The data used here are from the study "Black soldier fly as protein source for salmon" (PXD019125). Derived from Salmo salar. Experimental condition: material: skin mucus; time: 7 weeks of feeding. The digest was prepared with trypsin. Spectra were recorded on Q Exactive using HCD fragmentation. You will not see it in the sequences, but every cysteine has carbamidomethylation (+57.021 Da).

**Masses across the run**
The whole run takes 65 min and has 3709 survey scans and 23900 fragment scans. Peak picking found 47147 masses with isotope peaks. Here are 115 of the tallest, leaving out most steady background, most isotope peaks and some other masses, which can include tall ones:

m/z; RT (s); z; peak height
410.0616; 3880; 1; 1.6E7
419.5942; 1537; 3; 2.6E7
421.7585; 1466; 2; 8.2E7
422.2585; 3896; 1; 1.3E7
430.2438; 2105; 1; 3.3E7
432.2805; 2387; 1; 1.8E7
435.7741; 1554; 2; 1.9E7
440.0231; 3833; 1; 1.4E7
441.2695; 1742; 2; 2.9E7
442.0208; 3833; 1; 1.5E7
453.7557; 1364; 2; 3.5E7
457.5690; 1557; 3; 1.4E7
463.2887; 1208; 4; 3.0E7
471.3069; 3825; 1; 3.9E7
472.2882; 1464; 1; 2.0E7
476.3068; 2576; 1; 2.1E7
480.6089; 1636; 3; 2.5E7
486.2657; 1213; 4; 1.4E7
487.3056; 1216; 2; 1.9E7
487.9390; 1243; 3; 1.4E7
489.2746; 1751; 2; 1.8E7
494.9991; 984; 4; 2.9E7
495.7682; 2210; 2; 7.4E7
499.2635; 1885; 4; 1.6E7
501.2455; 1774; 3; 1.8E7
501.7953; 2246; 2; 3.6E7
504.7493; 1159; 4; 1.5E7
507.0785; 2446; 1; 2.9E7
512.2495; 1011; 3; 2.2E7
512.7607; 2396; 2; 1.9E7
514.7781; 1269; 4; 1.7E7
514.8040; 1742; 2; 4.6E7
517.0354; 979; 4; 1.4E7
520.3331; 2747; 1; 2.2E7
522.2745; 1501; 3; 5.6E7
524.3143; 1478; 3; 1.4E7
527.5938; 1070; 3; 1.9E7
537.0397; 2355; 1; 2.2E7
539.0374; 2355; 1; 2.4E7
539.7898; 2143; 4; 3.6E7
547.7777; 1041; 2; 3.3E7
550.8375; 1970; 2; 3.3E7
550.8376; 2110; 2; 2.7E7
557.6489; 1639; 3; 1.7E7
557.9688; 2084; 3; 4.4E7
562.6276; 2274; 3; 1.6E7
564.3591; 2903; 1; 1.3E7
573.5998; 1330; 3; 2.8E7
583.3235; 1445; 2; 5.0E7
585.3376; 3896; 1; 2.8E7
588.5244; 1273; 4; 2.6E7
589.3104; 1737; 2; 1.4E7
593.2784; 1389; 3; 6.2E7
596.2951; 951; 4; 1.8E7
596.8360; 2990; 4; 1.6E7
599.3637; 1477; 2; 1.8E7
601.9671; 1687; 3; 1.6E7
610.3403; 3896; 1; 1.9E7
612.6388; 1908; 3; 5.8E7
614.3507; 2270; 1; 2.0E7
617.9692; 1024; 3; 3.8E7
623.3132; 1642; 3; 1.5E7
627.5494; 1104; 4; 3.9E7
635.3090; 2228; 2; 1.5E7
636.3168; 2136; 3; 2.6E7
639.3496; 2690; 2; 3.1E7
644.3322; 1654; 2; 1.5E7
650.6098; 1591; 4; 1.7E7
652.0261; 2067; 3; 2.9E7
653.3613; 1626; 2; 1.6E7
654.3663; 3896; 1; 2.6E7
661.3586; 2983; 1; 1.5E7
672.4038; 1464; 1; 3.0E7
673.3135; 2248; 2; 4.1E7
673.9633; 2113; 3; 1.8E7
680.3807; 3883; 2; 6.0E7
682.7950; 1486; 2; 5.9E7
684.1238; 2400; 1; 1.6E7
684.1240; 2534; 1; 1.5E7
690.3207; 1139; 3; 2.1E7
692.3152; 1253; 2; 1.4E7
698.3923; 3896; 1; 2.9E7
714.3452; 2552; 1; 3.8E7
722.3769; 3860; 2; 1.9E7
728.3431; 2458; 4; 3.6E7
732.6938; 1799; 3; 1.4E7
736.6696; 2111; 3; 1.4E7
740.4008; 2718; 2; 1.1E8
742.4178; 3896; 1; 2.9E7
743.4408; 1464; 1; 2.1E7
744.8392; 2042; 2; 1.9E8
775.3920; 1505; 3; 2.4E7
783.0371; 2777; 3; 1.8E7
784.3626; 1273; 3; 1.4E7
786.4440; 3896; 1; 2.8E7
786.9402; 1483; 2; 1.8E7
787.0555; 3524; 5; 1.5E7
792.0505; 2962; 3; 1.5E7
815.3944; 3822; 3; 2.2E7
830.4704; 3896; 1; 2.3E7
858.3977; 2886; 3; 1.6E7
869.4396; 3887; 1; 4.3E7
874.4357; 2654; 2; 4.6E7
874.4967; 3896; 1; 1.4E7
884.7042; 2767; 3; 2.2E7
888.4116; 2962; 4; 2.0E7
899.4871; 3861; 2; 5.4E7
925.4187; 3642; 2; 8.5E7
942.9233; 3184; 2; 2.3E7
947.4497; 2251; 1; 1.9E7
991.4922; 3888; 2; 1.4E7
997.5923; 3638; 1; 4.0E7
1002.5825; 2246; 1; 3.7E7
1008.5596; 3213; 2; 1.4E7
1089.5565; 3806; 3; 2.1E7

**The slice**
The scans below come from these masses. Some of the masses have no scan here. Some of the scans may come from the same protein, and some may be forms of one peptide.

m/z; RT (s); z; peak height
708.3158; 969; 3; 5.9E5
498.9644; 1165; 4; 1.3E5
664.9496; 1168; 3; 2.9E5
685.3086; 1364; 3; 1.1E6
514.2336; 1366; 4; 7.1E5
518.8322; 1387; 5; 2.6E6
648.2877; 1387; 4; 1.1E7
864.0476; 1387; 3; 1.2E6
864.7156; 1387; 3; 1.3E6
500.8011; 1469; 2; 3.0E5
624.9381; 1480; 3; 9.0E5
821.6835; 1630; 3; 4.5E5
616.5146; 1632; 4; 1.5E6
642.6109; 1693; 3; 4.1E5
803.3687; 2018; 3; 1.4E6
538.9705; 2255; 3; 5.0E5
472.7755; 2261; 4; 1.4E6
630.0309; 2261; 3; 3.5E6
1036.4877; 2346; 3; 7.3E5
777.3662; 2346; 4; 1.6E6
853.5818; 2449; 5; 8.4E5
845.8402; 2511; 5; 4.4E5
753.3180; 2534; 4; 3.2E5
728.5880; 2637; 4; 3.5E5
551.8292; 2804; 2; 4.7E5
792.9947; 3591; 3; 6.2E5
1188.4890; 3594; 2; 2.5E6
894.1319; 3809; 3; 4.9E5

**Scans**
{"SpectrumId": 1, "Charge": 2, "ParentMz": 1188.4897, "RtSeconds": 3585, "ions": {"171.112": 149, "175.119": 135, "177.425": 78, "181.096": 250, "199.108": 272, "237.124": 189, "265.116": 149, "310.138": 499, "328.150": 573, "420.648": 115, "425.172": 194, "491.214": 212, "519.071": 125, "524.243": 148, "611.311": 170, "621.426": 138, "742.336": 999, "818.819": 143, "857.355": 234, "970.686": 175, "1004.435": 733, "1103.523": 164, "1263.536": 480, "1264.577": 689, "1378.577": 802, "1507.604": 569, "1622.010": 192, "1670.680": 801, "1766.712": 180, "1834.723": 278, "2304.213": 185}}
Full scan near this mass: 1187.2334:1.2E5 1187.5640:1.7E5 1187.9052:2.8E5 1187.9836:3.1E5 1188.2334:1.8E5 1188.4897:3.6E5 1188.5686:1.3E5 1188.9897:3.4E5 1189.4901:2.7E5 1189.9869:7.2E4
Fragment ions: y1+ = 175.119, y5+ = 742.336, y6+ = 857.355, y7+ = 1004.435, y8+ = 1103.523, y9+ = 1263.536, y10+ = 1378.577, y11+ = 1507.604, y12+ = 1670.680, b5-H2O+ = 524.243, int PT-CO = 171.112, int PT-H2O = 181.096, int PT = 199.108, int PTE-H2O = 310.138, int PTE = 328.150, int PTEY = 491.214
Sequence: VDPTEYYEDCVFDMCLYR at M+1
Posterior probability: 99%
Source protein: LOW QUALITY PROTEIN: IgGFc-binding protein (LOC106595311, A0ABM3ECM6)

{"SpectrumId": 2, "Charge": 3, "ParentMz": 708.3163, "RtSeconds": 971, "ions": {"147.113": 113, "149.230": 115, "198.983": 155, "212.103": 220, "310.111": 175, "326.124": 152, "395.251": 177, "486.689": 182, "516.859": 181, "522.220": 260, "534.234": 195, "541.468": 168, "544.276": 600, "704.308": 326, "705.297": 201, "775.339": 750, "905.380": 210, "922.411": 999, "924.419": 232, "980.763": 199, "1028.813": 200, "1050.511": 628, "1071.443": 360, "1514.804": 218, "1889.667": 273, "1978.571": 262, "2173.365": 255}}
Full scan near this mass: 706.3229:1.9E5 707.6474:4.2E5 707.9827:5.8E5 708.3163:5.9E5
Fragment ions: y1+ = 147.113, y5+ = 544.276, y6+ = 704.308, y7+ = 775.339, y8+ = 922.411, y9+ = 1050.511, b8++ = 486.689, b9+ = 1071.443, y8-NH3+ = 905.380, int PN = 212.103
Sequence: KDGHMECNVKFACGPNEK at M+2
Posterior probability: 90%
Source protein: LOW QUALITY PROTEIN: IgGFc-binding protein (LOC106595311, A0ABM3ECM6)

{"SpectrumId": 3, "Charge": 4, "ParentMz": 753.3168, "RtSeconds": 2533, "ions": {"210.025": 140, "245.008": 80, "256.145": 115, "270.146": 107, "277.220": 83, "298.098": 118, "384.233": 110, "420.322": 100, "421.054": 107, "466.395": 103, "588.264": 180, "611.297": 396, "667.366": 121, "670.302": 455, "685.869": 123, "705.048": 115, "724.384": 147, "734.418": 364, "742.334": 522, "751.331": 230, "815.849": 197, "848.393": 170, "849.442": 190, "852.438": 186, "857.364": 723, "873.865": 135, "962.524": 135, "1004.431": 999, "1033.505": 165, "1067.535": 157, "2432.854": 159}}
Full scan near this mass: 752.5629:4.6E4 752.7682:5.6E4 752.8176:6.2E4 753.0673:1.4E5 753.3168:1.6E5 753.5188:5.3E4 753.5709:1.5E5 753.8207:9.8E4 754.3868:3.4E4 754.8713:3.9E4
Fragment ions: y4+ = 611.297, y5+ = 742.334, y6+ = 857.364, y7+ = 1004.431, b2+ = 298.098, b7+ = 848.393, b10++ = 588.264, b12++ = 751.331, b13++ = 815.849
Sequence: HCHAKVDPTEYYEDCVFDMCLYR at M+2
Posterior probability: 90%
Source protein: LOW QUALITY PROTEIN: IgGFc-binding protein (LOC106595311, A0ABM3ECM6)

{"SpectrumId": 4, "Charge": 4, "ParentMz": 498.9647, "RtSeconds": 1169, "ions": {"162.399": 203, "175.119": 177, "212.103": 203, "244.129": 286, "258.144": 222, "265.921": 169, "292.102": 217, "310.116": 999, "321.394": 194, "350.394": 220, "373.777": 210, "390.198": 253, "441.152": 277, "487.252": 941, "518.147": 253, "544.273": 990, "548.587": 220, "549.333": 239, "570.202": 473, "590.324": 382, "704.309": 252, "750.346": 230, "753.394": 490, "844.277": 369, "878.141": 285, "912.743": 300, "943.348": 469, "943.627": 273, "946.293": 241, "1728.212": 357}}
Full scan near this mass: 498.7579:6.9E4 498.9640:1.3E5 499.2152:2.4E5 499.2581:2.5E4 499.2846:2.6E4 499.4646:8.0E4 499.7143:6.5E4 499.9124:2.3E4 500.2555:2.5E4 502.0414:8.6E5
Fragment ions: y3+ = 390.198, y4+ = 487.252, y4++ = 244.129, y5+ = 544.273, y6+ = 704.309, b3+ = 310.116, b4+ = 441.152, b5+ = 570.202, b7+ = 844.277, b8+ = 943.348, y2-H2O+ = 258.144, b3-H2O+ = 292.102, int PN = 212.103
Sequence: DGHMECNVKFACGPNEK
Posterior probability: 99%
Source protein: LOW QUALITY PROTEIN: IgGFc-binding protein (LOC106595311, A0ABM3ECM6)

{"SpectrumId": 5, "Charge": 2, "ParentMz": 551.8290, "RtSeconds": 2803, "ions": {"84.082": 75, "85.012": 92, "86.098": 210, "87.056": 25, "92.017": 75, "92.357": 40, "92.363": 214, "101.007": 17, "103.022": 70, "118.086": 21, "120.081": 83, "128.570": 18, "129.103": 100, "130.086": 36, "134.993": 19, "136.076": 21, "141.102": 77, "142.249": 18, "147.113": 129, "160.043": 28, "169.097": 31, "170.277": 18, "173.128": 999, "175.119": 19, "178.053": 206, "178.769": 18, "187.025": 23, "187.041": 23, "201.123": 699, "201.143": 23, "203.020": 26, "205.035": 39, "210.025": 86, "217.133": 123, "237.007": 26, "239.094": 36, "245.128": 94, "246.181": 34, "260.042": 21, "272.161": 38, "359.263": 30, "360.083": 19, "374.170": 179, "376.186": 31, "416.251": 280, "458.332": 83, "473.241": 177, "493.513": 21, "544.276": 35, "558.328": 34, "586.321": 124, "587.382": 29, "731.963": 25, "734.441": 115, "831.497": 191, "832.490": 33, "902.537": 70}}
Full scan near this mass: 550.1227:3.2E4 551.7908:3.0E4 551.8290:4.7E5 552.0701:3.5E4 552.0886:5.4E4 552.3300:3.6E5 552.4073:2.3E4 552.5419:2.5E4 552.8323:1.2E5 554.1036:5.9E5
Fragment ions: y1+ = 147.113, y2+ = 246.181, y3+ = 359.263, y4+ = 458.332, y5+ = 587.382, y6+ = 734.441, y7+ = 831.497, y7++ = 416.251, y8+ = 902.537, b2+ = 201.123, b3+ = 272.161, y1-H2O+ = 129.103, y1-NH3+ = 130.086, a2+ = 173.128, int AP-CO = 141.102, int AP = 169.097, int PF-CO = 217.133, int PF = 245.128, int PFE = 374.170, int FEV = 376.186, int PFEV = 473.241, int PFEVL = 586.321, imm(K-NH3) = 84.082, imm(L/I) = 86.098, imm(F) = 120.081
Sequence: SLAPFEVLVK
Posterior probability: 99%
Source protein: LOW QUALITY PROTEIN: IgGFc-binding protein (LOC106595311, A0ABM3ECM6)

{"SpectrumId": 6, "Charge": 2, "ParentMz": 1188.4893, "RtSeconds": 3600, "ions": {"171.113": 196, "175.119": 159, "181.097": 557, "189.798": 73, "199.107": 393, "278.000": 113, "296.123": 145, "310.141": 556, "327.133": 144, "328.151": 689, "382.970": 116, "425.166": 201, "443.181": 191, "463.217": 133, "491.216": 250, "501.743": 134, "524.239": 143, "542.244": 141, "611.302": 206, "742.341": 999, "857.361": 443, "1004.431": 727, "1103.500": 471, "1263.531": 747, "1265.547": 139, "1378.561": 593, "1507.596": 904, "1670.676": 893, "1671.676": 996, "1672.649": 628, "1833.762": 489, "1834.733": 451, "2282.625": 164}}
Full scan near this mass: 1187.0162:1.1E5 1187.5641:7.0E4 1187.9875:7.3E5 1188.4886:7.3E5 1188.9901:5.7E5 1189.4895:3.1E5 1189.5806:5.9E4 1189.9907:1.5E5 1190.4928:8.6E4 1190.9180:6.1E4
Fragment ions: y1+ = 175.119, y4+ = 611.302, y5+ = 742.341, y6+ = 857.361, y7+ = 1004.431, y8+ = 1103.500, y9+ = 1263.531, y10+ = 1378.561, y11+ = 1507.596, y12+ = 1670.676, b5+ = 542.244, b5-H2O+ = 524.239, int PT-CO = 171.113, int PT-H2O = 181.097, int PT = 199.107, int PTE-H2O = 310.141, int YY = 327.133, int PTE = 328.151, int PTEY = 491.216, y12+ iso1 = 1671.676
Sequence: VDPTEYYEDCVFDMCLYR at M+1
Posterior probability: 99%
Source protein: LOW QUALITY PROTEIN: IgGFc-binding protein (LOC106595311, A0ABM3ECM6)

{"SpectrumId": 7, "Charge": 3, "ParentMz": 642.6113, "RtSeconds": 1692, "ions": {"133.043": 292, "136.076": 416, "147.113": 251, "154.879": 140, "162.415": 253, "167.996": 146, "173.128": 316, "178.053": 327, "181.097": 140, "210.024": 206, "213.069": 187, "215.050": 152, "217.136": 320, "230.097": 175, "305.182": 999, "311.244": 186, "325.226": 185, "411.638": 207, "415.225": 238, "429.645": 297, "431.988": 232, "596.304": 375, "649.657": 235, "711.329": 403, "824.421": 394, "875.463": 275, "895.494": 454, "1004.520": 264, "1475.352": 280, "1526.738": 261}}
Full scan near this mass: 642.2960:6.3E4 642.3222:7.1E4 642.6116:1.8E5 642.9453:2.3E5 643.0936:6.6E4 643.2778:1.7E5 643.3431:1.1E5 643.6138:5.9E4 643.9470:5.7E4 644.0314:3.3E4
Fragment ions: y1+ = 147.113, y3+ = 305.182, y5+ = 596.304, y6+ = 711.329, y7+ = 824.421, b7++ = 429.645, a1+ = 133.043, a2+ = 230.097, imm(Y) = 136.076
Sequence: CPTCDHSLMLDYQTGK
Posterior probability: 90%
Source protein: LOW QUALITY PROTEIN: IgGFc-binding protein (LOC106595311, A0ABM3ECM6)

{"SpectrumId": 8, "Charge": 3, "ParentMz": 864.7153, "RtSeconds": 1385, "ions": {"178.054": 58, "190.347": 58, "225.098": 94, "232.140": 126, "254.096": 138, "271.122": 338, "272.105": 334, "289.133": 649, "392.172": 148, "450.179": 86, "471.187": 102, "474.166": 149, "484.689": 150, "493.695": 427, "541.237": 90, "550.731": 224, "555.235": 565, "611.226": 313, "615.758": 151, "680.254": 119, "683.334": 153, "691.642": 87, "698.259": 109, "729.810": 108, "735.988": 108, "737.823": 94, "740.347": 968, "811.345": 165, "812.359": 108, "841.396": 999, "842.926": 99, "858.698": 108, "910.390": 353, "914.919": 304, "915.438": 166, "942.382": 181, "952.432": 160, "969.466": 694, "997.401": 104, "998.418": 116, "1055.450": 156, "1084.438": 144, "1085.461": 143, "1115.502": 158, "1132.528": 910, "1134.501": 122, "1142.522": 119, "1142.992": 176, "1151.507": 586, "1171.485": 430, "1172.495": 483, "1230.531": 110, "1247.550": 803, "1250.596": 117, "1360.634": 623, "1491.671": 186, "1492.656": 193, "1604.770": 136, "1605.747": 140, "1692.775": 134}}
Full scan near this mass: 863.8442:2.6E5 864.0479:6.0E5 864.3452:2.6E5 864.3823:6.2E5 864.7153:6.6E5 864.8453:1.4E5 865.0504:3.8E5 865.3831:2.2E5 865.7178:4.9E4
Fragment ions: y2+ = 232.140, y3+ = 392.172, y4+ = 555.235, y5+ = 683.334, y6+ = 740.347, y7+ = 841.396, y8+ = 969.466, y9+ = 1132.528, y10+ = 1247.550, y11+ = 1360.634, y12+ = 1491.671, y13+ = 1604.770, y15++ = 914.919, y19++ = 1151.507, b2+ = 289.133, b7++ = 450.179, b8++ = 493.695, b10++ = 615.758, b12++ = 729.810, b13++ = 811.345, y8-NH3+ = 952.432, y9-NH3+ = 1115.502, y12-NH3++ = 737.823, y19-NH3++ = 1142.992, b2-H2O+ = 271.122, b2-NH3+ = 272.105, b8-H2O++ = 484.689, b9-H2O++ = 541.237, b19-NH3++ = 1171.485, int HS = 225.098, int PTCD = 474.166, int PTCDH = 611.226, int PTCDHS = 698.259
Sequence: KCPTCDHSLMLDYQTGKYCGR at M+2
Posterior probability: 99%
Source protein: LOW QUALITY PROTEIN: IgGFc-binding protein (LOC106595311, A0ABM3ECM6)

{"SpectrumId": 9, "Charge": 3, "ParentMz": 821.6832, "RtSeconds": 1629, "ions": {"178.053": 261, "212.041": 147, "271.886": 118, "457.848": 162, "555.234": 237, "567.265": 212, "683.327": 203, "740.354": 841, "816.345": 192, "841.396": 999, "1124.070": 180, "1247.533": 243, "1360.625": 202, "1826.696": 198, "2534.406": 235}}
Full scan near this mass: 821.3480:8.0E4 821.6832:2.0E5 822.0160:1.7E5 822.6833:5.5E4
Fragment ions: y4+ = 555.234, y5+ = 683.327, y6+ = 740.354, y7+ = 841.396, y10+ = 1247.533, y11+ = 1360.625
Sequence: CPTCDHSLMLDYQTGKYCGR at M+1
Posterior probability: 90%
Source protein: LOW QUALITY PROTEIN: IgGFc-binding protein (LOC106595311, A0ABM3ECM6)

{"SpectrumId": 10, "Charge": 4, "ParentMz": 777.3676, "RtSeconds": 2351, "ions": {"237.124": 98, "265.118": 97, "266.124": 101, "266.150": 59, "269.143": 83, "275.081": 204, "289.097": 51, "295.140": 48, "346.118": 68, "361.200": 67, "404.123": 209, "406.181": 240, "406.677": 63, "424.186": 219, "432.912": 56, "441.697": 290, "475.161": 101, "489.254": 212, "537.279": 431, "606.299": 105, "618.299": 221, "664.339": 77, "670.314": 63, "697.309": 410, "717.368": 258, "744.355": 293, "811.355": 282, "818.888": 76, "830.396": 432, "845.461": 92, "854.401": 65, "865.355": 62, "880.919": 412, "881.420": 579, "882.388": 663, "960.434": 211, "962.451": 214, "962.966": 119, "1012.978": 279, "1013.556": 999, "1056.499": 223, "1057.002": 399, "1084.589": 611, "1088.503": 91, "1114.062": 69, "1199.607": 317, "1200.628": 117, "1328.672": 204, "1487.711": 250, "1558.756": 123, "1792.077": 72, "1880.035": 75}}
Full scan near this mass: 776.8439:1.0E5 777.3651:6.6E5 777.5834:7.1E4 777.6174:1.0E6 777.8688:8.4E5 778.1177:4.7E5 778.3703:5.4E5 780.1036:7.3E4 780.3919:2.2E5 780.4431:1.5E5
Fragment ions: y2+ = 361.200, y3+ = 489.254, y4+ = 618.299, y5+ = 717.368, y6+ = 845.461, y8+ = 1013.556, y9+ = 1084.589, y10+ = 1199.607, y11++ = 664.339, y12+ = 1487.711, y12++ = 744.355, y13+ = 1558.756, y14++ = 830.396, y15++ = 880.919, y16++ = 962.451, y17++ = 1012.978, y18++ = 1056.499, b3+ = 266.124, b5+ = 424.186, b6+ = 537.279, b6++ = 269.143, b7+ = 697.309, b8+ = 811.355, b8++ = 406.181, b9+ = 882.388, b9++ = 441.697, b9-NH3+ = 865.355, int TY-CO = 237.124, int TY = 265.118, int CN = 275.081, int CQ = 289.097, int CNA = 346.118, int CQD = 404.123, int ACQD = 475.161, y15++ iso1 = 881.420, y18++ iso1 = 1057.002
Sequence: GHASALCNALSTYTTACQDAPAKVEQWR
Posterior probability: 99%
Source protein: LOW QUALITY PROTEIN: IgGFc-binding protein (LOC106595311, A0ABM3ECM6)

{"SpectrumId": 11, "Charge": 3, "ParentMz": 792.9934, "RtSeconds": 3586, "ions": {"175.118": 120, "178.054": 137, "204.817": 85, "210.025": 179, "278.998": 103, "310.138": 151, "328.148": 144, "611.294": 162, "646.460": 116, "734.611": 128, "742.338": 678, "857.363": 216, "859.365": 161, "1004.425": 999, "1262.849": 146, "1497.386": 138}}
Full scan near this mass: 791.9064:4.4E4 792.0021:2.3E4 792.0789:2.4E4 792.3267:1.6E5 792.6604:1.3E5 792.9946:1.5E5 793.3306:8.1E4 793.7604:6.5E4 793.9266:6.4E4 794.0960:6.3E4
Fragment ions: y1+ = 175.118, y4+ = 611.294, y5+ = 742.338, y6+ = 857.363, y7+ = 1004.425, int PTE-H2O = 310.138, int PTE = 328.148
Sequence: VDPTEYYEDCVFDMCLYR at M+2
Posterior probability: 90%
Source protein: LOW QUALITY PROTEIN: IgGFc-binding protein (LOC106595311, A0ABM3ECM6)

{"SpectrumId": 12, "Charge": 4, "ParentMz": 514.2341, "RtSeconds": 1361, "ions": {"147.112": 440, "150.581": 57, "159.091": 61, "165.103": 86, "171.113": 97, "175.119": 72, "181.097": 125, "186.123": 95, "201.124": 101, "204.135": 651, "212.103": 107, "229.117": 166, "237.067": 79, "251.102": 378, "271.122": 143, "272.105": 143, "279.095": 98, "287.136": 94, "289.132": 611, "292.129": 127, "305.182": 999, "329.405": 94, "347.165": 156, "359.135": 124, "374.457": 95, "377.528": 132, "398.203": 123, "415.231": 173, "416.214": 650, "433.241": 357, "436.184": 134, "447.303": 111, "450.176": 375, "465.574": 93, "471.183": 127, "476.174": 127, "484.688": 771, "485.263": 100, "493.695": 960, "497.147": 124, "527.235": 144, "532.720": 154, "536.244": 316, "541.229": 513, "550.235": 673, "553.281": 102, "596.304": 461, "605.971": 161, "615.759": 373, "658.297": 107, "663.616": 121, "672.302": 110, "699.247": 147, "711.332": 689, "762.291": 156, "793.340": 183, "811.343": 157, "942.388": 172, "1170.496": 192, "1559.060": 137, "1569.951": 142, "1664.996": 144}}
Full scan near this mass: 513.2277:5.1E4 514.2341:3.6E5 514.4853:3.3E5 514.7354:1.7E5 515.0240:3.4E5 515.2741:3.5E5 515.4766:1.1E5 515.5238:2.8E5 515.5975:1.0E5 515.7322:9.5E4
Compared with scan 7, the neutral mass is about 128.10 Da heavier. Recurring here: that scan's y1+, y3+, y5+ and y6+. Moved by the same mass, divided by the ion's charge: scan 7's b7++ to 493.695 (b8++ here).
Fragment ions: y1+ = 147.112, y2+ = 204.135, y3+ = 305.182, y4+ = 433.241, y5+ = 596.304, y6+ = 711.332, b2+ = 289.132, b6+ = 762.291, b7++ = 450.176, b8++ = 493.695, b9++ = 550.235, b10++ = 615.759, b11++ = 672.302, b13++ = 811.343, b13+++ = 541.229, y2-H2O+ = 186.123, y4-H2O+ = 415.231, y4-NH3+ = 416.214, y6-H2O++ = 347.165, b2-H2O+ = 271.122, b2-NH3+ = 272.105, b8-H2O++ = 484.688, int SL = 201.124, int LD = 229.117, int QTG = 287.136, int YQ = 292.129, int CPT = 359.135
Sequence: KCPTCDHSLMLDYQTGK
Posterior probability: 99%
Source protein: LOW QUALITY PROTEIN: IgGFc-binding protein (LOC106595311, A0ABM3ECM6)

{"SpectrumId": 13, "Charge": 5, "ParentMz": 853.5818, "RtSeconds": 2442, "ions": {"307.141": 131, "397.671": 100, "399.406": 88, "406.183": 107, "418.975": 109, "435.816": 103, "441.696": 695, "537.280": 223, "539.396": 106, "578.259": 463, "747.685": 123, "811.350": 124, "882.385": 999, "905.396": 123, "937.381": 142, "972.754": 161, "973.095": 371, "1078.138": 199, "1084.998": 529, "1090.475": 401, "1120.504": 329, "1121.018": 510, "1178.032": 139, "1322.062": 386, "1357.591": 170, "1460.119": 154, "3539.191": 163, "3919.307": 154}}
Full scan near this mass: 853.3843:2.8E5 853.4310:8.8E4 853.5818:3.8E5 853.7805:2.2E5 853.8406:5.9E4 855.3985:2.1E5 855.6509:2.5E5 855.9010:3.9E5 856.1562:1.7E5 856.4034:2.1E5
Fragment ions: y2+ = 307.141, y5+ = 578.259, y18++ = 1084.998, y19++ = 1120.504, y20++ = 1178.032, y22++ = 1322.062, y23++ = 1357.591, y23+++ = 905.396, y25+++ = 972.754, b6+ = 537.280, b8+ = 811.350, b8++ = 406.183, b9+ = 882.385, b9++ = 441.696, b8-NH3++ = 397.671, y25+++ iso1 = 973.095
Sequence: GHASALCNALSTYTTACQDAPAKVEQWRSDSFCPSSCK at M+2
Posterior probability: 90%
Source protein: LOW QUALITY PROTEIN: IgGFc-binding protein (LOC106595311, A0ABM3ECM6)

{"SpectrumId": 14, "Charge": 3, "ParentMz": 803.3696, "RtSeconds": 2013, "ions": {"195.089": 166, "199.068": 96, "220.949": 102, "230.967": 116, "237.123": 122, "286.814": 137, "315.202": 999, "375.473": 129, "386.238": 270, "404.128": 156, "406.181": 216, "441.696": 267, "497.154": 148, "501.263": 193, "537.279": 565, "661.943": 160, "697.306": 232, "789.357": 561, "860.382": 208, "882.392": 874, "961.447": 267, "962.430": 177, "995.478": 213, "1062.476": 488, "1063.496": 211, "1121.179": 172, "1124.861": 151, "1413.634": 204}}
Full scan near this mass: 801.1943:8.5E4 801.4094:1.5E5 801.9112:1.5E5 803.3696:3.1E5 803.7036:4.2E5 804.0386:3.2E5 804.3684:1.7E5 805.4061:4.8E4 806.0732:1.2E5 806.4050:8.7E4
Against scan 10, this peptide measures about 698.35 Da lighter. Recurring here: that scan's b6+, b7+, b8++, b9+ and b9++. Shifted by that mass: that scan's y8+ to 315.202 (y3+ here), y9+ to 386.238 (y4+ here), y10+ to 501.263 (y5+ here), y12+ to 789.357 (y7+ here), y13+ to 860.382 (y8+ here).
Fragment ions: y3+ = 315.202, y4+ = 386.238, y5+ = 501.263, y7+ = 789.357, y8+ = 860.382, y9+ = 961.447, y10+ = 1062.476, y13+ = 1413.634, b2+ = 195.089, b6+ = 537.279, b7+ = 697.306, b8++ = 406.181, b9+ = 882.392, b9++ = 441.696, b10+ = 995.478, y20-NH3++ = 1063.496
Sequence: GHASALCNALSTYTTACQDAPAK
Posterior probability: 99%
Source protein: LOW QUALITY PROTEIN: IgGFc-binding protein (LOC106595311, A0ABM3ECM6)

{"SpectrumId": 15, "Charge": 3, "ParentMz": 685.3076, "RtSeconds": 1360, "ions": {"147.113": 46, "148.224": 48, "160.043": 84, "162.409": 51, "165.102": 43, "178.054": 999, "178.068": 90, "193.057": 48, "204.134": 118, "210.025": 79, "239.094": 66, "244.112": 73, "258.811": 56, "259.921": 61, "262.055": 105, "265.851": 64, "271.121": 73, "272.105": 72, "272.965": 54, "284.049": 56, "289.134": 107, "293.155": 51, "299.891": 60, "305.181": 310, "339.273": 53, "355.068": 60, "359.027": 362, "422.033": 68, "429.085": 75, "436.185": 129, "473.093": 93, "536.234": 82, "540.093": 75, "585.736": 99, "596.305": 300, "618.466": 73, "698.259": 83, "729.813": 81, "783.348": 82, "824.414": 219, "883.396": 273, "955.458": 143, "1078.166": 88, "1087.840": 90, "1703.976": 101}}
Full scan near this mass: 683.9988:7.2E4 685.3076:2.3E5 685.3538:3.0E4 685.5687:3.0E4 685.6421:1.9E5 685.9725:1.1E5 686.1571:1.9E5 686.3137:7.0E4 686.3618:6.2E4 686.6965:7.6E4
The same neutral mass as scan 12, in a different charge state and at about the same time. Recurring here: scan 12's b2+, y1+, y2+, y3+ and y5+.
Fragment ions: y1+ = 147.113, y2+ = 204.134, y3+ = 305.181, y5+ = 596.305, y7+ = 824.414, y8+ = 955.458, y15++ = 883.396, b2+ = 289.134, b12++ = 729.813, b2-H2O+ = 271.121, b2-NH3+ = 272.105, int PTCDHS = 698.259
Sequence: KCPTCDHSLMLDYQTGK
Posterior probability: 90%
Source protein: LOW QUALITY PROTEIN: IgGFc-binding protein (LOC106595311, A0ABM3ECM6)

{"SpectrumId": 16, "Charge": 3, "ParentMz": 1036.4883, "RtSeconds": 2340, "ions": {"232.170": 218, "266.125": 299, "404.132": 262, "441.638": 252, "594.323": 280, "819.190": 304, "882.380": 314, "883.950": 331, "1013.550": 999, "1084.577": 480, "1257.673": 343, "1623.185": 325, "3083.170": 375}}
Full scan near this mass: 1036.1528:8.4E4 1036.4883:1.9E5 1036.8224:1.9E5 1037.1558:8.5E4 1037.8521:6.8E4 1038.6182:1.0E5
Fragment ions: y8+ = 1013.550, y9+ = 1084.577, b3+ = 266.125, b9+ = 882.380
Sequence: GHASALCNALSTYTTACQDAPAKVEQWR at M+1
Posterior probability: 60%
Source protein: LOW QUALITY PROTEIN: IgGFc-binding protein (LOC106595311, A0ABM3ECM6), if the peptide is right

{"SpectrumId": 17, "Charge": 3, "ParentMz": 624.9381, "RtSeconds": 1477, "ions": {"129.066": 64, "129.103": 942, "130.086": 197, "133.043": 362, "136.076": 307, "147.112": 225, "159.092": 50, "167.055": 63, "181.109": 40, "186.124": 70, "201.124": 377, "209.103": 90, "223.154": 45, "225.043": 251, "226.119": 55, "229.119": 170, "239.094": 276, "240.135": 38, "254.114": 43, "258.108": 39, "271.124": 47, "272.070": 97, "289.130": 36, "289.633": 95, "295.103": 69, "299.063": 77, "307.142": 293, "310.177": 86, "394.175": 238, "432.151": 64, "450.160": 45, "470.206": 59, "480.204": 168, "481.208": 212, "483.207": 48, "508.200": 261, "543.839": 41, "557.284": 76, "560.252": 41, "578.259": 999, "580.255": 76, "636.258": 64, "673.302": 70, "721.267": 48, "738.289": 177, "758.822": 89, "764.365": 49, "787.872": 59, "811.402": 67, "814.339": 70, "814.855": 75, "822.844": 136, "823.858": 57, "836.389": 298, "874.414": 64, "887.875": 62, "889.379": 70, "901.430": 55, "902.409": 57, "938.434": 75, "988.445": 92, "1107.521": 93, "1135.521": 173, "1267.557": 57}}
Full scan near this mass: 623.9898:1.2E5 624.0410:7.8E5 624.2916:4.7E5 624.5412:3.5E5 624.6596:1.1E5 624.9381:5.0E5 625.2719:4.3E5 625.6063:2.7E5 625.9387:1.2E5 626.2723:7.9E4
Fragment ions: y1+ = 147.112, y2+ = 307.142, y3+ = 394.175, y4+ = 481.208, y5+ = 578.259, y5++ = 289.633, y6+ = 738.289, y12++ = 758.822, y13++ = 822.844, b2+ = 229.119, b8+ = 988.445, b9+ = 1135.521, y1-H2O+ = 129.103, y1-NH3+ = 130.086, y2-H2O+ = 289.130, y5-H2O+ = 560.252, y6-NH3+ = 721.267, y13-NH3++ = 814.339, a2+ = 201.124, a9+ = 1107.521, int EQ = 258.108, int CPSS = 432.151, imm(C(cam)) = 133.043, imm(W) = 159.092
Sequence: VEQWRSDSFCPSSCK
Posterior probability: 99%
Source protein: LOW QUALITY PROTEIN: IgGFc-binding protein (LOC106595311, A0ABM3ECM6)

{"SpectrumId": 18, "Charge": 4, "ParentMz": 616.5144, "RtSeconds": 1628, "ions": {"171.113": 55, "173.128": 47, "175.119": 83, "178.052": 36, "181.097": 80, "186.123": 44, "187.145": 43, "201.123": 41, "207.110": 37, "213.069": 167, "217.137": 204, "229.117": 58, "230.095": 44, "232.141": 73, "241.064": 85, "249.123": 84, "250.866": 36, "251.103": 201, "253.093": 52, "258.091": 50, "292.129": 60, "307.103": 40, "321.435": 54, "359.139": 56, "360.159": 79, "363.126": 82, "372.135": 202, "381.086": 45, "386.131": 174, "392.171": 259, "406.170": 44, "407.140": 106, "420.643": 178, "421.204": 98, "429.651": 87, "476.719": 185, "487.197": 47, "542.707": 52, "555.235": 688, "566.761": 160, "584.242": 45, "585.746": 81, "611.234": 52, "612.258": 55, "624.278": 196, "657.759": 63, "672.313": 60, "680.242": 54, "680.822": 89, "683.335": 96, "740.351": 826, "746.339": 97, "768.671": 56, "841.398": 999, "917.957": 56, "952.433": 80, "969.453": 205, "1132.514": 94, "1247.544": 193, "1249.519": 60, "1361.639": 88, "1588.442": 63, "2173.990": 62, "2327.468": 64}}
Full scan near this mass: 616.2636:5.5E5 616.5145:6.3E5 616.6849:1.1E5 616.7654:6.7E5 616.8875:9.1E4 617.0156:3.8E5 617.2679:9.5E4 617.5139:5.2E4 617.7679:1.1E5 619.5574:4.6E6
Fragment ions: y1+ = 175.119, y2+ = 232.141, y3+ = 392.171, y4+ = 555.235, y5+ = 683.335, y6+ = 740.351, y7+ = 841.398, y7++ = 421.204, y8+ = 969.453, y9+ = 1132.514, y9++ = 566.761, y10+ = 1247.544, y10++ = 624.278, y11++ = 680.822, y12++ = 746.339, b2+ = 258.091, b3+ = 359.139, b6++ = 386.131, b7++ = 429.651, y8-NH3+ = 952.433, y8-NH3++ = 476.719, y11-NH3++ = 672.313, b7-H2O++ = 420.643, b9-H2O++ = 542.707, a2+ = 230.095, int SL-CO = 173.128, int GK = 186.123, int SL = 201.123, int LD = 229.117, int DH = 253.093, int YQ = 292.129, int MLD = 360.159
Sequence: CPTCDHSLMLDYQTGKYCGR at M+1
Posterior probability: 99%
Source protein: LOW QUALITY PROTEIN: IgGFc-binding protein (LOC106595311, A0ABM3ECM6)

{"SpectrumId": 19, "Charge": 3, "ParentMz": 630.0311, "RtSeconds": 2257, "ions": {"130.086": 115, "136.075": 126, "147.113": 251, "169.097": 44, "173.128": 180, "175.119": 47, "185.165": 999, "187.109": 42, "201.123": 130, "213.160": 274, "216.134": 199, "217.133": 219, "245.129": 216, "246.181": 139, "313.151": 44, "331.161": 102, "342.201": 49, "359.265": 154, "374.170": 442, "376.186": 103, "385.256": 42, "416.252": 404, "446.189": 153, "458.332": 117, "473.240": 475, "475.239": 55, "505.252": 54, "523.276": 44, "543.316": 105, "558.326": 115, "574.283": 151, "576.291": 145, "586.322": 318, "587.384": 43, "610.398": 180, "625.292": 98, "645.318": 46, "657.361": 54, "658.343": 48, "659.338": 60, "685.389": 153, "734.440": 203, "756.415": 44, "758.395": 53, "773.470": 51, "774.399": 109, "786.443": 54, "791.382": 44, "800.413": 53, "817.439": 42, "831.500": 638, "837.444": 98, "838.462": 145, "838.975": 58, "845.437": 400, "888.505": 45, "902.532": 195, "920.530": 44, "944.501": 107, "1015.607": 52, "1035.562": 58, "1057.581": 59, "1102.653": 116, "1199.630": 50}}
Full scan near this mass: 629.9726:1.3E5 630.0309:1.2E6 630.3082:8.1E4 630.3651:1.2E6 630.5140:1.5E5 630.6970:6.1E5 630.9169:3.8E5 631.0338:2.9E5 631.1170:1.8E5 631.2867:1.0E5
Compared with scan 5, the neutral mass is about 785.43 Da heavier. Recurring here: that scan's y2+, y3+, y4+, y5+, y6+, y7+, y7++ and y8+. Moved by the same mass: that scan's b3+ to 1057.581 (b10+ here).
Fragment ions: y1+ = 147.113, y2+ = 246.181, y3+ = 359.265, y4+ = 458.332, y5+ = 587.384, y6+ = 734.440, y7+ = 831.500, y7++ = 416.252, y8+ = 902.532, y9+ = 1015.607, y10+ = 1102.653, y15++ = 838.462, b2+ = 213.160, b5+ = 543.316, b6+ = 658.343, b7+ = 786.443, b10+ = 1057.581, y1-NH3+ = 130.086, b14-H2O++ = 756.415, a2+ = 185.165, int AP = 169.097, int SL-CO = 173.128, int VS = 187.109, int SL = 201.123, int SK = 216.134, int PF-CO = 217.133, int PF = 245.129, int SKD-H2O = 313.151, int SKD = 331.161, int EVL = 342.201, int PFE = 374.170, int FEV = 376.186, int SKDD = 446.189, int PFEV = 473.240, int PFEVL = 586.322, int PFEVLV = 685.389
Sequence: LVSKDDKSLAPFEVLVK
Posterior probability: 99%
Source protein: LOW QUALITY PROTEIN: IgGFc-binding protein (LOC106595311, A0ABM3ECM6)

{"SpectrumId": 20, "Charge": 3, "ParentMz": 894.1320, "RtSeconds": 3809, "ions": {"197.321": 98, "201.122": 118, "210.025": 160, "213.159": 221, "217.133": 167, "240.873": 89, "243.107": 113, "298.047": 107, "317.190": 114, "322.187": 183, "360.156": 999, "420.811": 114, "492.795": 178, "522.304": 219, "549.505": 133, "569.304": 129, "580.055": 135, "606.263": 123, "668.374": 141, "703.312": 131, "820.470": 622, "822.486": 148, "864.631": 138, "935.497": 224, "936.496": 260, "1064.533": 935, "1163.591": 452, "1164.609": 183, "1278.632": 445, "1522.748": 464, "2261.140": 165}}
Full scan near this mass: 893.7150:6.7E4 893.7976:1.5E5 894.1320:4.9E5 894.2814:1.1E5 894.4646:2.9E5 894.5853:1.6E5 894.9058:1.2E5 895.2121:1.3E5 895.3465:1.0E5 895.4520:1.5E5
Fragment ions: y2+ = 322.187, y4+ = 522.304, y7+ = 820.470, y8+ = 935.497, y9+ = 1064.533, y10+ = 1163.591, y11+ = 1278.632, y13+ = 1522.748, b2+ = 213.159, b6+ = 668.374, int LS = 201.122, int NQ = 243.107, int PFD = 360.156, y8+ iso1 = 936.496
Sequence: VLVNNQYVNLPFDVEDGQLSIFR at M+1
Posterior probability: 90%
Source protein: LOW QUALITY PROTEIN: IgGFc-binding protein (LOC106595311, A0ABM3ECM6)

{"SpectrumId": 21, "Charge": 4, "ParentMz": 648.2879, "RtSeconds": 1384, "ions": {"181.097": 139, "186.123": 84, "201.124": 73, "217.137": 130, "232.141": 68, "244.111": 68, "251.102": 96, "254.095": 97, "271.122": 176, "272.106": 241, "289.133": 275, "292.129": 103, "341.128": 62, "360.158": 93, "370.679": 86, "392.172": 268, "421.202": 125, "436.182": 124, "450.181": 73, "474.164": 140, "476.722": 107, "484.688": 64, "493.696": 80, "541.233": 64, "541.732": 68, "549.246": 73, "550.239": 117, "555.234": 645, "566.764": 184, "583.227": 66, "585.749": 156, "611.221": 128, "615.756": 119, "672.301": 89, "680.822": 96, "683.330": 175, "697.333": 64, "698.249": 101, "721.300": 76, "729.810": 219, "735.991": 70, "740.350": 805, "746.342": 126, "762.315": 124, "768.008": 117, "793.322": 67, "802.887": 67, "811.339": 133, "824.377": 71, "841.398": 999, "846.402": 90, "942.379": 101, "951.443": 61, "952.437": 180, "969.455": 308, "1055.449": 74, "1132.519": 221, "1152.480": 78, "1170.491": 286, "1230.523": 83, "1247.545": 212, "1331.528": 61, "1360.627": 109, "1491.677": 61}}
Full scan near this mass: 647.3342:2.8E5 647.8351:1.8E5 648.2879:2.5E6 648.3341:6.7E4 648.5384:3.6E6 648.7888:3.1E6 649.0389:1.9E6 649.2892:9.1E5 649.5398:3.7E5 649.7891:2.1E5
Compared with scan 12, the neutral mass is about 536.22 Da heavier. Shared peaks include that scan's b2+, b7++, b8++, b9++, b10++, b11++, b13++ and b13+++. Moved by the same mass: scan 12's y1+ to 683.330 (y5+ here), y2+ to 740.350 (y6+ here), y3+ to 841.398 (y7+ here), y4+ to 969.455 (y8+ here), y5+ to 1132.519 (y9+ here).
Fragment ions: y2+ = 232.141, y3+ = 392.172, y4+ = 555.234, y5+ = 683.330, y6+ = 740.350, y6++ = 370.679, y7+ = 841.398, y7++ = 421.202, y8+ = 969.455, y9+ = 1132.519, y9++ = 566.764, y10+ = 1247.545, y11+ = 1360.627, y11++ = 680.822, y12+ = 1491.677, y12++ = 746.342, y13++ = 802.887, y14++ = 846.402, y19+++ = 768.008, b2+ = 289.133, b7++ = 450.181, b8++ = 493.696, b9++ = 550.239, b10+ = 1230.523, b10++ = 615.756, b11++ = 672.301, b12++ = 729.810, b13++ = 811.339, b13+++ = 541.233, y7-NH3+ = 824.377, y8-H2O+ = 951.443, y8-NH3+ = 952.437, y8-NH3++ = 476.722, b2-H2O+ = 271.122, b2-NH3+ = 272.106, b8-H2O++ = 484.688, b9-NH3++ = 541.732, b12-NH3++ = 721.300, int GK = 186.123, int SL = 201.124, int YQ = 292.129, int MLD = 360.158, int PTCD = 474.164, int PTCDH = 611.221
Sequence: KCPTCDHSLMLDYQTGKYCGR
Posterior probability: 99%
Source protein: LOW QUALITY PROTEIN: IgGFc-binding protein (LOC106595311, A0ABM3ECM6)

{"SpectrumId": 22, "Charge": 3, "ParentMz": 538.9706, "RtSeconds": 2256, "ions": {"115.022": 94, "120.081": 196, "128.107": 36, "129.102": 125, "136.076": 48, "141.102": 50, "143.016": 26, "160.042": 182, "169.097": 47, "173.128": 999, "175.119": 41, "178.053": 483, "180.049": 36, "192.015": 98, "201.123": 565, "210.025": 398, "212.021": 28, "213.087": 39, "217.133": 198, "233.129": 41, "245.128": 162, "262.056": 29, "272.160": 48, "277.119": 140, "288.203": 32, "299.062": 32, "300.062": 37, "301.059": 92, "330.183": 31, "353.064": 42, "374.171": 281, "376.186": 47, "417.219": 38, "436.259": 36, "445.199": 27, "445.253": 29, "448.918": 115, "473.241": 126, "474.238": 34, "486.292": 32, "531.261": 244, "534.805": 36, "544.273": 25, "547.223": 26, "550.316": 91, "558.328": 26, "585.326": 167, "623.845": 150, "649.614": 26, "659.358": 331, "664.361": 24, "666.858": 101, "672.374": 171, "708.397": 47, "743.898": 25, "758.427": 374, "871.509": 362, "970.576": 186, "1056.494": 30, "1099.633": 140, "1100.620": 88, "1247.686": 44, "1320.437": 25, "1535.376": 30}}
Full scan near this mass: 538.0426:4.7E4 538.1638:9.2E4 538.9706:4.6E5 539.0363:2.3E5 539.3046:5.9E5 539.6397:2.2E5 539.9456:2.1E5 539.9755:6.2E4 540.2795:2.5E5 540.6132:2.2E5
Relative to scan 5, this peptide measures about 512.25 Da heavier. Shared peaks include scan 5's b2+ and b3+. Moved by the same mass: that scan's y1+ to 659.358 (y5+ here), y2+ to 758.427 (y6+ here), y3+ to 871.509 (y7+ here), y4+ to 970.576 (y8+ here), y5+ to 1099.633 (y9+ here).
Fragment ions: y1+ = 175.119, y3+ = 417.219, y4+ = 531.261, y5+ = 659.358, y5++ = 330.183, y6+ = 758.427, y7+ = 871.509, y7++ = 436.259, y8+ = 970.576, y9+ = 1099.633, y9++ = 550.316, y10++ = 623.845, y11++ = 672.374, b2+ = 201.123, b3+ = 272.160, a2+ = 173.128, int AP-CO = 141.102, int AP = 169.097, int PF-CO = 217.133, int PF = 245.128, int FE = 277.119, int PFE = 374.171, int FEV = 376.186, int PFEV = 473.241, imm(F) = 120.081
Sequence: SLAPFEVLVKNQNR
Posterior probability: 99%
Source protein: LOW QUALITY PROTEIN: IgGFc-binding protein (LOC106595311, A0ABM3ECM6)

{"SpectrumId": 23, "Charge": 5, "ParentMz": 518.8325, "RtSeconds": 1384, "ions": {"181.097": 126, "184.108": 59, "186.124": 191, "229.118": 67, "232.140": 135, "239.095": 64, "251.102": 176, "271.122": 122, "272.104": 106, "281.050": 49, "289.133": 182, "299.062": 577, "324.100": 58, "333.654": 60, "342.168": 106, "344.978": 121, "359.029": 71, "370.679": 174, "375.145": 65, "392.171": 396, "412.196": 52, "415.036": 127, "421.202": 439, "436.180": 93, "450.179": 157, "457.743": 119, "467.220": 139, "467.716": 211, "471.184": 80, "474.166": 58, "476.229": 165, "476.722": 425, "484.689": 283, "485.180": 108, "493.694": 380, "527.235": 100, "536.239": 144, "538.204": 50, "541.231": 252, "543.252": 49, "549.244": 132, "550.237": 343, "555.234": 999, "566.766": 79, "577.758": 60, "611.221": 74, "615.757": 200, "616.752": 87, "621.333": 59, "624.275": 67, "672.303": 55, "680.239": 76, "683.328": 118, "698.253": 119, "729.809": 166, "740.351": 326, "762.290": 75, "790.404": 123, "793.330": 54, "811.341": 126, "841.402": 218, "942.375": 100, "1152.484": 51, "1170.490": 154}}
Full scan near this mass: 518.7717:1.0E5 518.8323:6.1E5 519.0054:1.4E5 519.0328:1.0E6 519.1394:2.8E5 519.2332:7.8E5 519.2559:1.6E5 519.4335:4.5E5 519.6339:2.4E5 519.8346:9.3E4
Same neutral mass as scan 21, at another charge and at about the same time. Shared peaks include scan 21's y3+, y4+, y5+, y6+, y6++, y7+, y7++ and y9++.
Fragment ions: y2+ = 232.140, y3+ = 392.171, y4+ = 555.234, y5+ = 683.328, y5++ = 342.168, y6+ = 740.351, y6++ = 370.679, y7+ = 841.402, y7++ = 421.202, y9++ = 566.766, y10++ = 624.275, b2+ = 289.133, b6+ = 762.290, b7++ = 450.179, b8++ = 493.694, b9++ = 550.237, b10++ = 615.757, b11++ = 672.303, b12++ = 729.809, b13++ = 811.341, b13+++ = 541.231, y3-NH3+ = 375.145, y4-NH3+ = 538.204, y5-NH3++ = 333.654, y7-H2O++ = 412.196, y8-H2O++ = 476.229, y8-NH3++ = 476.722, b2-H2O+ = 271.122, b2-NH3+ = 272.104, b8-H2O++ = 484.689, b8-NH3++ = 485.180, int GK = 186.124, int LD = 229.118, int YC = 324.100, int PTCD = 474.166, int PTCDH = 611.221, int PTCDHS = 698.253
Sequence: KCPTCDHSLMLDYQTGKYCGR
Posterior probability: 99%
Source protein: LOW QUALITY PROTEIN: IgGFc-binding protein (LOC106595311, A0ABM3ECM6)

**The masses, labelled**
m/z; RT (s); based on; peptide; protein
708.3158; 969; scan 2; KDGHMECNVKFACGPNEK at M+2; LOW QUALITY PROTEIN: IgGFc-binding protein (A0ABM3ECM6)
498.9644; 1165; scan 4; DGHMECNVKFACGPNEK; LOW QUALITY PROTEIN: IgGFc-binding protein (A0ABM3ECM6)
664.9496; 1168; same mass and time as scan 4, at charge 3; DGHMECNVKFACGPNEK; LOW QUALITY PROTEIN: IgGFc-binding protein (A0ABM3ECM6)
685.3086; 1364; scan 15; KCPTCDHSLMLDYQTGK; LOW QUALITY PROTEIN: IgGFc-binding protein (A0ABM3ECM6)
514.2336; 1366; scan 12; KCPTCDHSLMLDYQTGK; LOW QUALITY PROTEIN: IgGFc-binding protein (A0ABM3ECM6)
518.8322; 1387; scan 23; KCPTCDHSLMLDYQTGKYCGR; LOW QUALITY PROTEIN: IgGFc-binding protein (A0ABM3ECM6)
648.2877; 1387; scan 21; KCPTCDHSLMLDYQTGKYCGR; LOW QUALITY PROTEIN: IgGFc-binding protein (A0ABM3ECM6)
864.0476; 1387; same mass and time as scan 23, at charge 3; KCPTCDHSLMLDYQTGKYCGR; LOW QUALITY PROTEIN: IgGFc-binding protein (A0ABM3ECM6)
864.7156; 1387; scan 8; KCPTCDHSLMLDYQTGKYCGR at M+2; LOW QUALITY PROTEIN: IgGFc-binding protein (A0ABM3ECM6)
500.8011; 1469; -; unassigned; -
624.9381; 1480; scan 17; VEQWRSDSFCPSSCK; LOW QUALITY PROTEIN: IgGFc-binding protein (A0ABM3ECM6)
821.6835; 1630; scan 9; CPTCDHSLMLDYQTGKYCGR at M+1; LOW QUALITY PROTEIN: IgGFc-binding protein (A0ABM3ECM6)
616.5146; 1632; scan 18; CPTCDHSLMLDYQTGKYCGR at M+1; LOW QUALITY PROTEIN: IgGFc-binding protein (A0ABM3ECM6)
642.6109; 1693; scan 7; CPTCDHSLMLDYQTGK; LOW QUALITY PROTEIN: IgGFc-binding protein (A0ABM3ECM6)
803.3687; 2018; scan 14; GHASALCNALSTYTTACQDAPAK; LOW QUALITY PROTEIN: IgGFc-binding protein (A0ABM3ECM6)
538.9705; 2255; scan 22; SLAPFEVLVKNQNR; LOW QUALITY PROTEIN: IgGFc-binding protein (A0ABM3ECM6)
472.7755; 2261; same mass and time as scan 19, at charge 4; LVSKDDKSLAPFEVLVK; LOW QUALITY PROTEIN: IgGFc-binding protein (A0ABM3ECM6)
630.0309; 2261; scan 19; LVSKDDKSLAPFEVLVK; LOW QUALITY PROTEIN: IgGFc-binding protein (A0ABM3ECM6)
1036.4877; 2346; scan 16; GHASALCNALSTYTTACQDAPAKVEQWR at M+1 (uncertain); LOW QUALITY PROTEIN: IgGFc-binding protein (A0ABM3ECM6), if the peptide is right
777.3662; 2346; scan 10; GHASALCNALSTYTTACQDAPAKVEQWR; LOW QUALITY PROTEIN: IgGFc-binding protein (A0ABM3ECM6)
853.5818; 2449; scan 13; GHASALCNALSTYTTACQDAPAKVEQWRSDSFCPSSCK at M+2; LOW QUALITY PROTEIN: IgGFc-binding protein (A0ABM3ECM6)
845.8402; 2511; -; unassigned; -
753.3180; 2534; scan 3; HCHAKVDPTEYYEDCVFDMCLYR at M+2; LOW QUALITY PROTEIN: IgGFc-binding protein (A0ABM3ECM6)
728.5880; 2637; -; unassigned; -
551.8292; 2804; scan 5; SLAPFEVLVK; LOW QUALITY PROTEIN: IgGFc-binding protein (A0ABM3ECM6)
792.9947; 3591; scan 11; VDPTEYYEDCVFDMCLYR at M+2; LOW QUALITY PROTEIN: IgGFc-binding protein (A0ABM3ECM6)
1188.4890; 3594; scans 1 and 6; VDPTEYYEDCVFDMCLYR at M+1; LOW QUALITY PROTEIN: IgGFc-binding protein (A0ABM3ECM6)
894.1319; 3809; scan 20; VLVNNQYVNLPFDVEDGQLSIFR at M+1; LOW QUALITY PROTEIN: IgGFc-binding protein (A0ABM3ECM6)

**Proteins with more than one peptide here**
- Scans 1, 2, 3, 4, 5, 6, 7, 8, 9, 10, 11, 12, 13, 14, 15, 17, 18, 19, 20, 21, 22 and 23: 16 peptides of LOW QUALITY PROTEIN: IgGFc-binding protein (LOC106595311, A0ABM3ECM6). These scans cover residues 801-821, 852-874, 958-978, 988-1048 and 1130-1147 of its 5912 residues. Scan 16 may belong here too.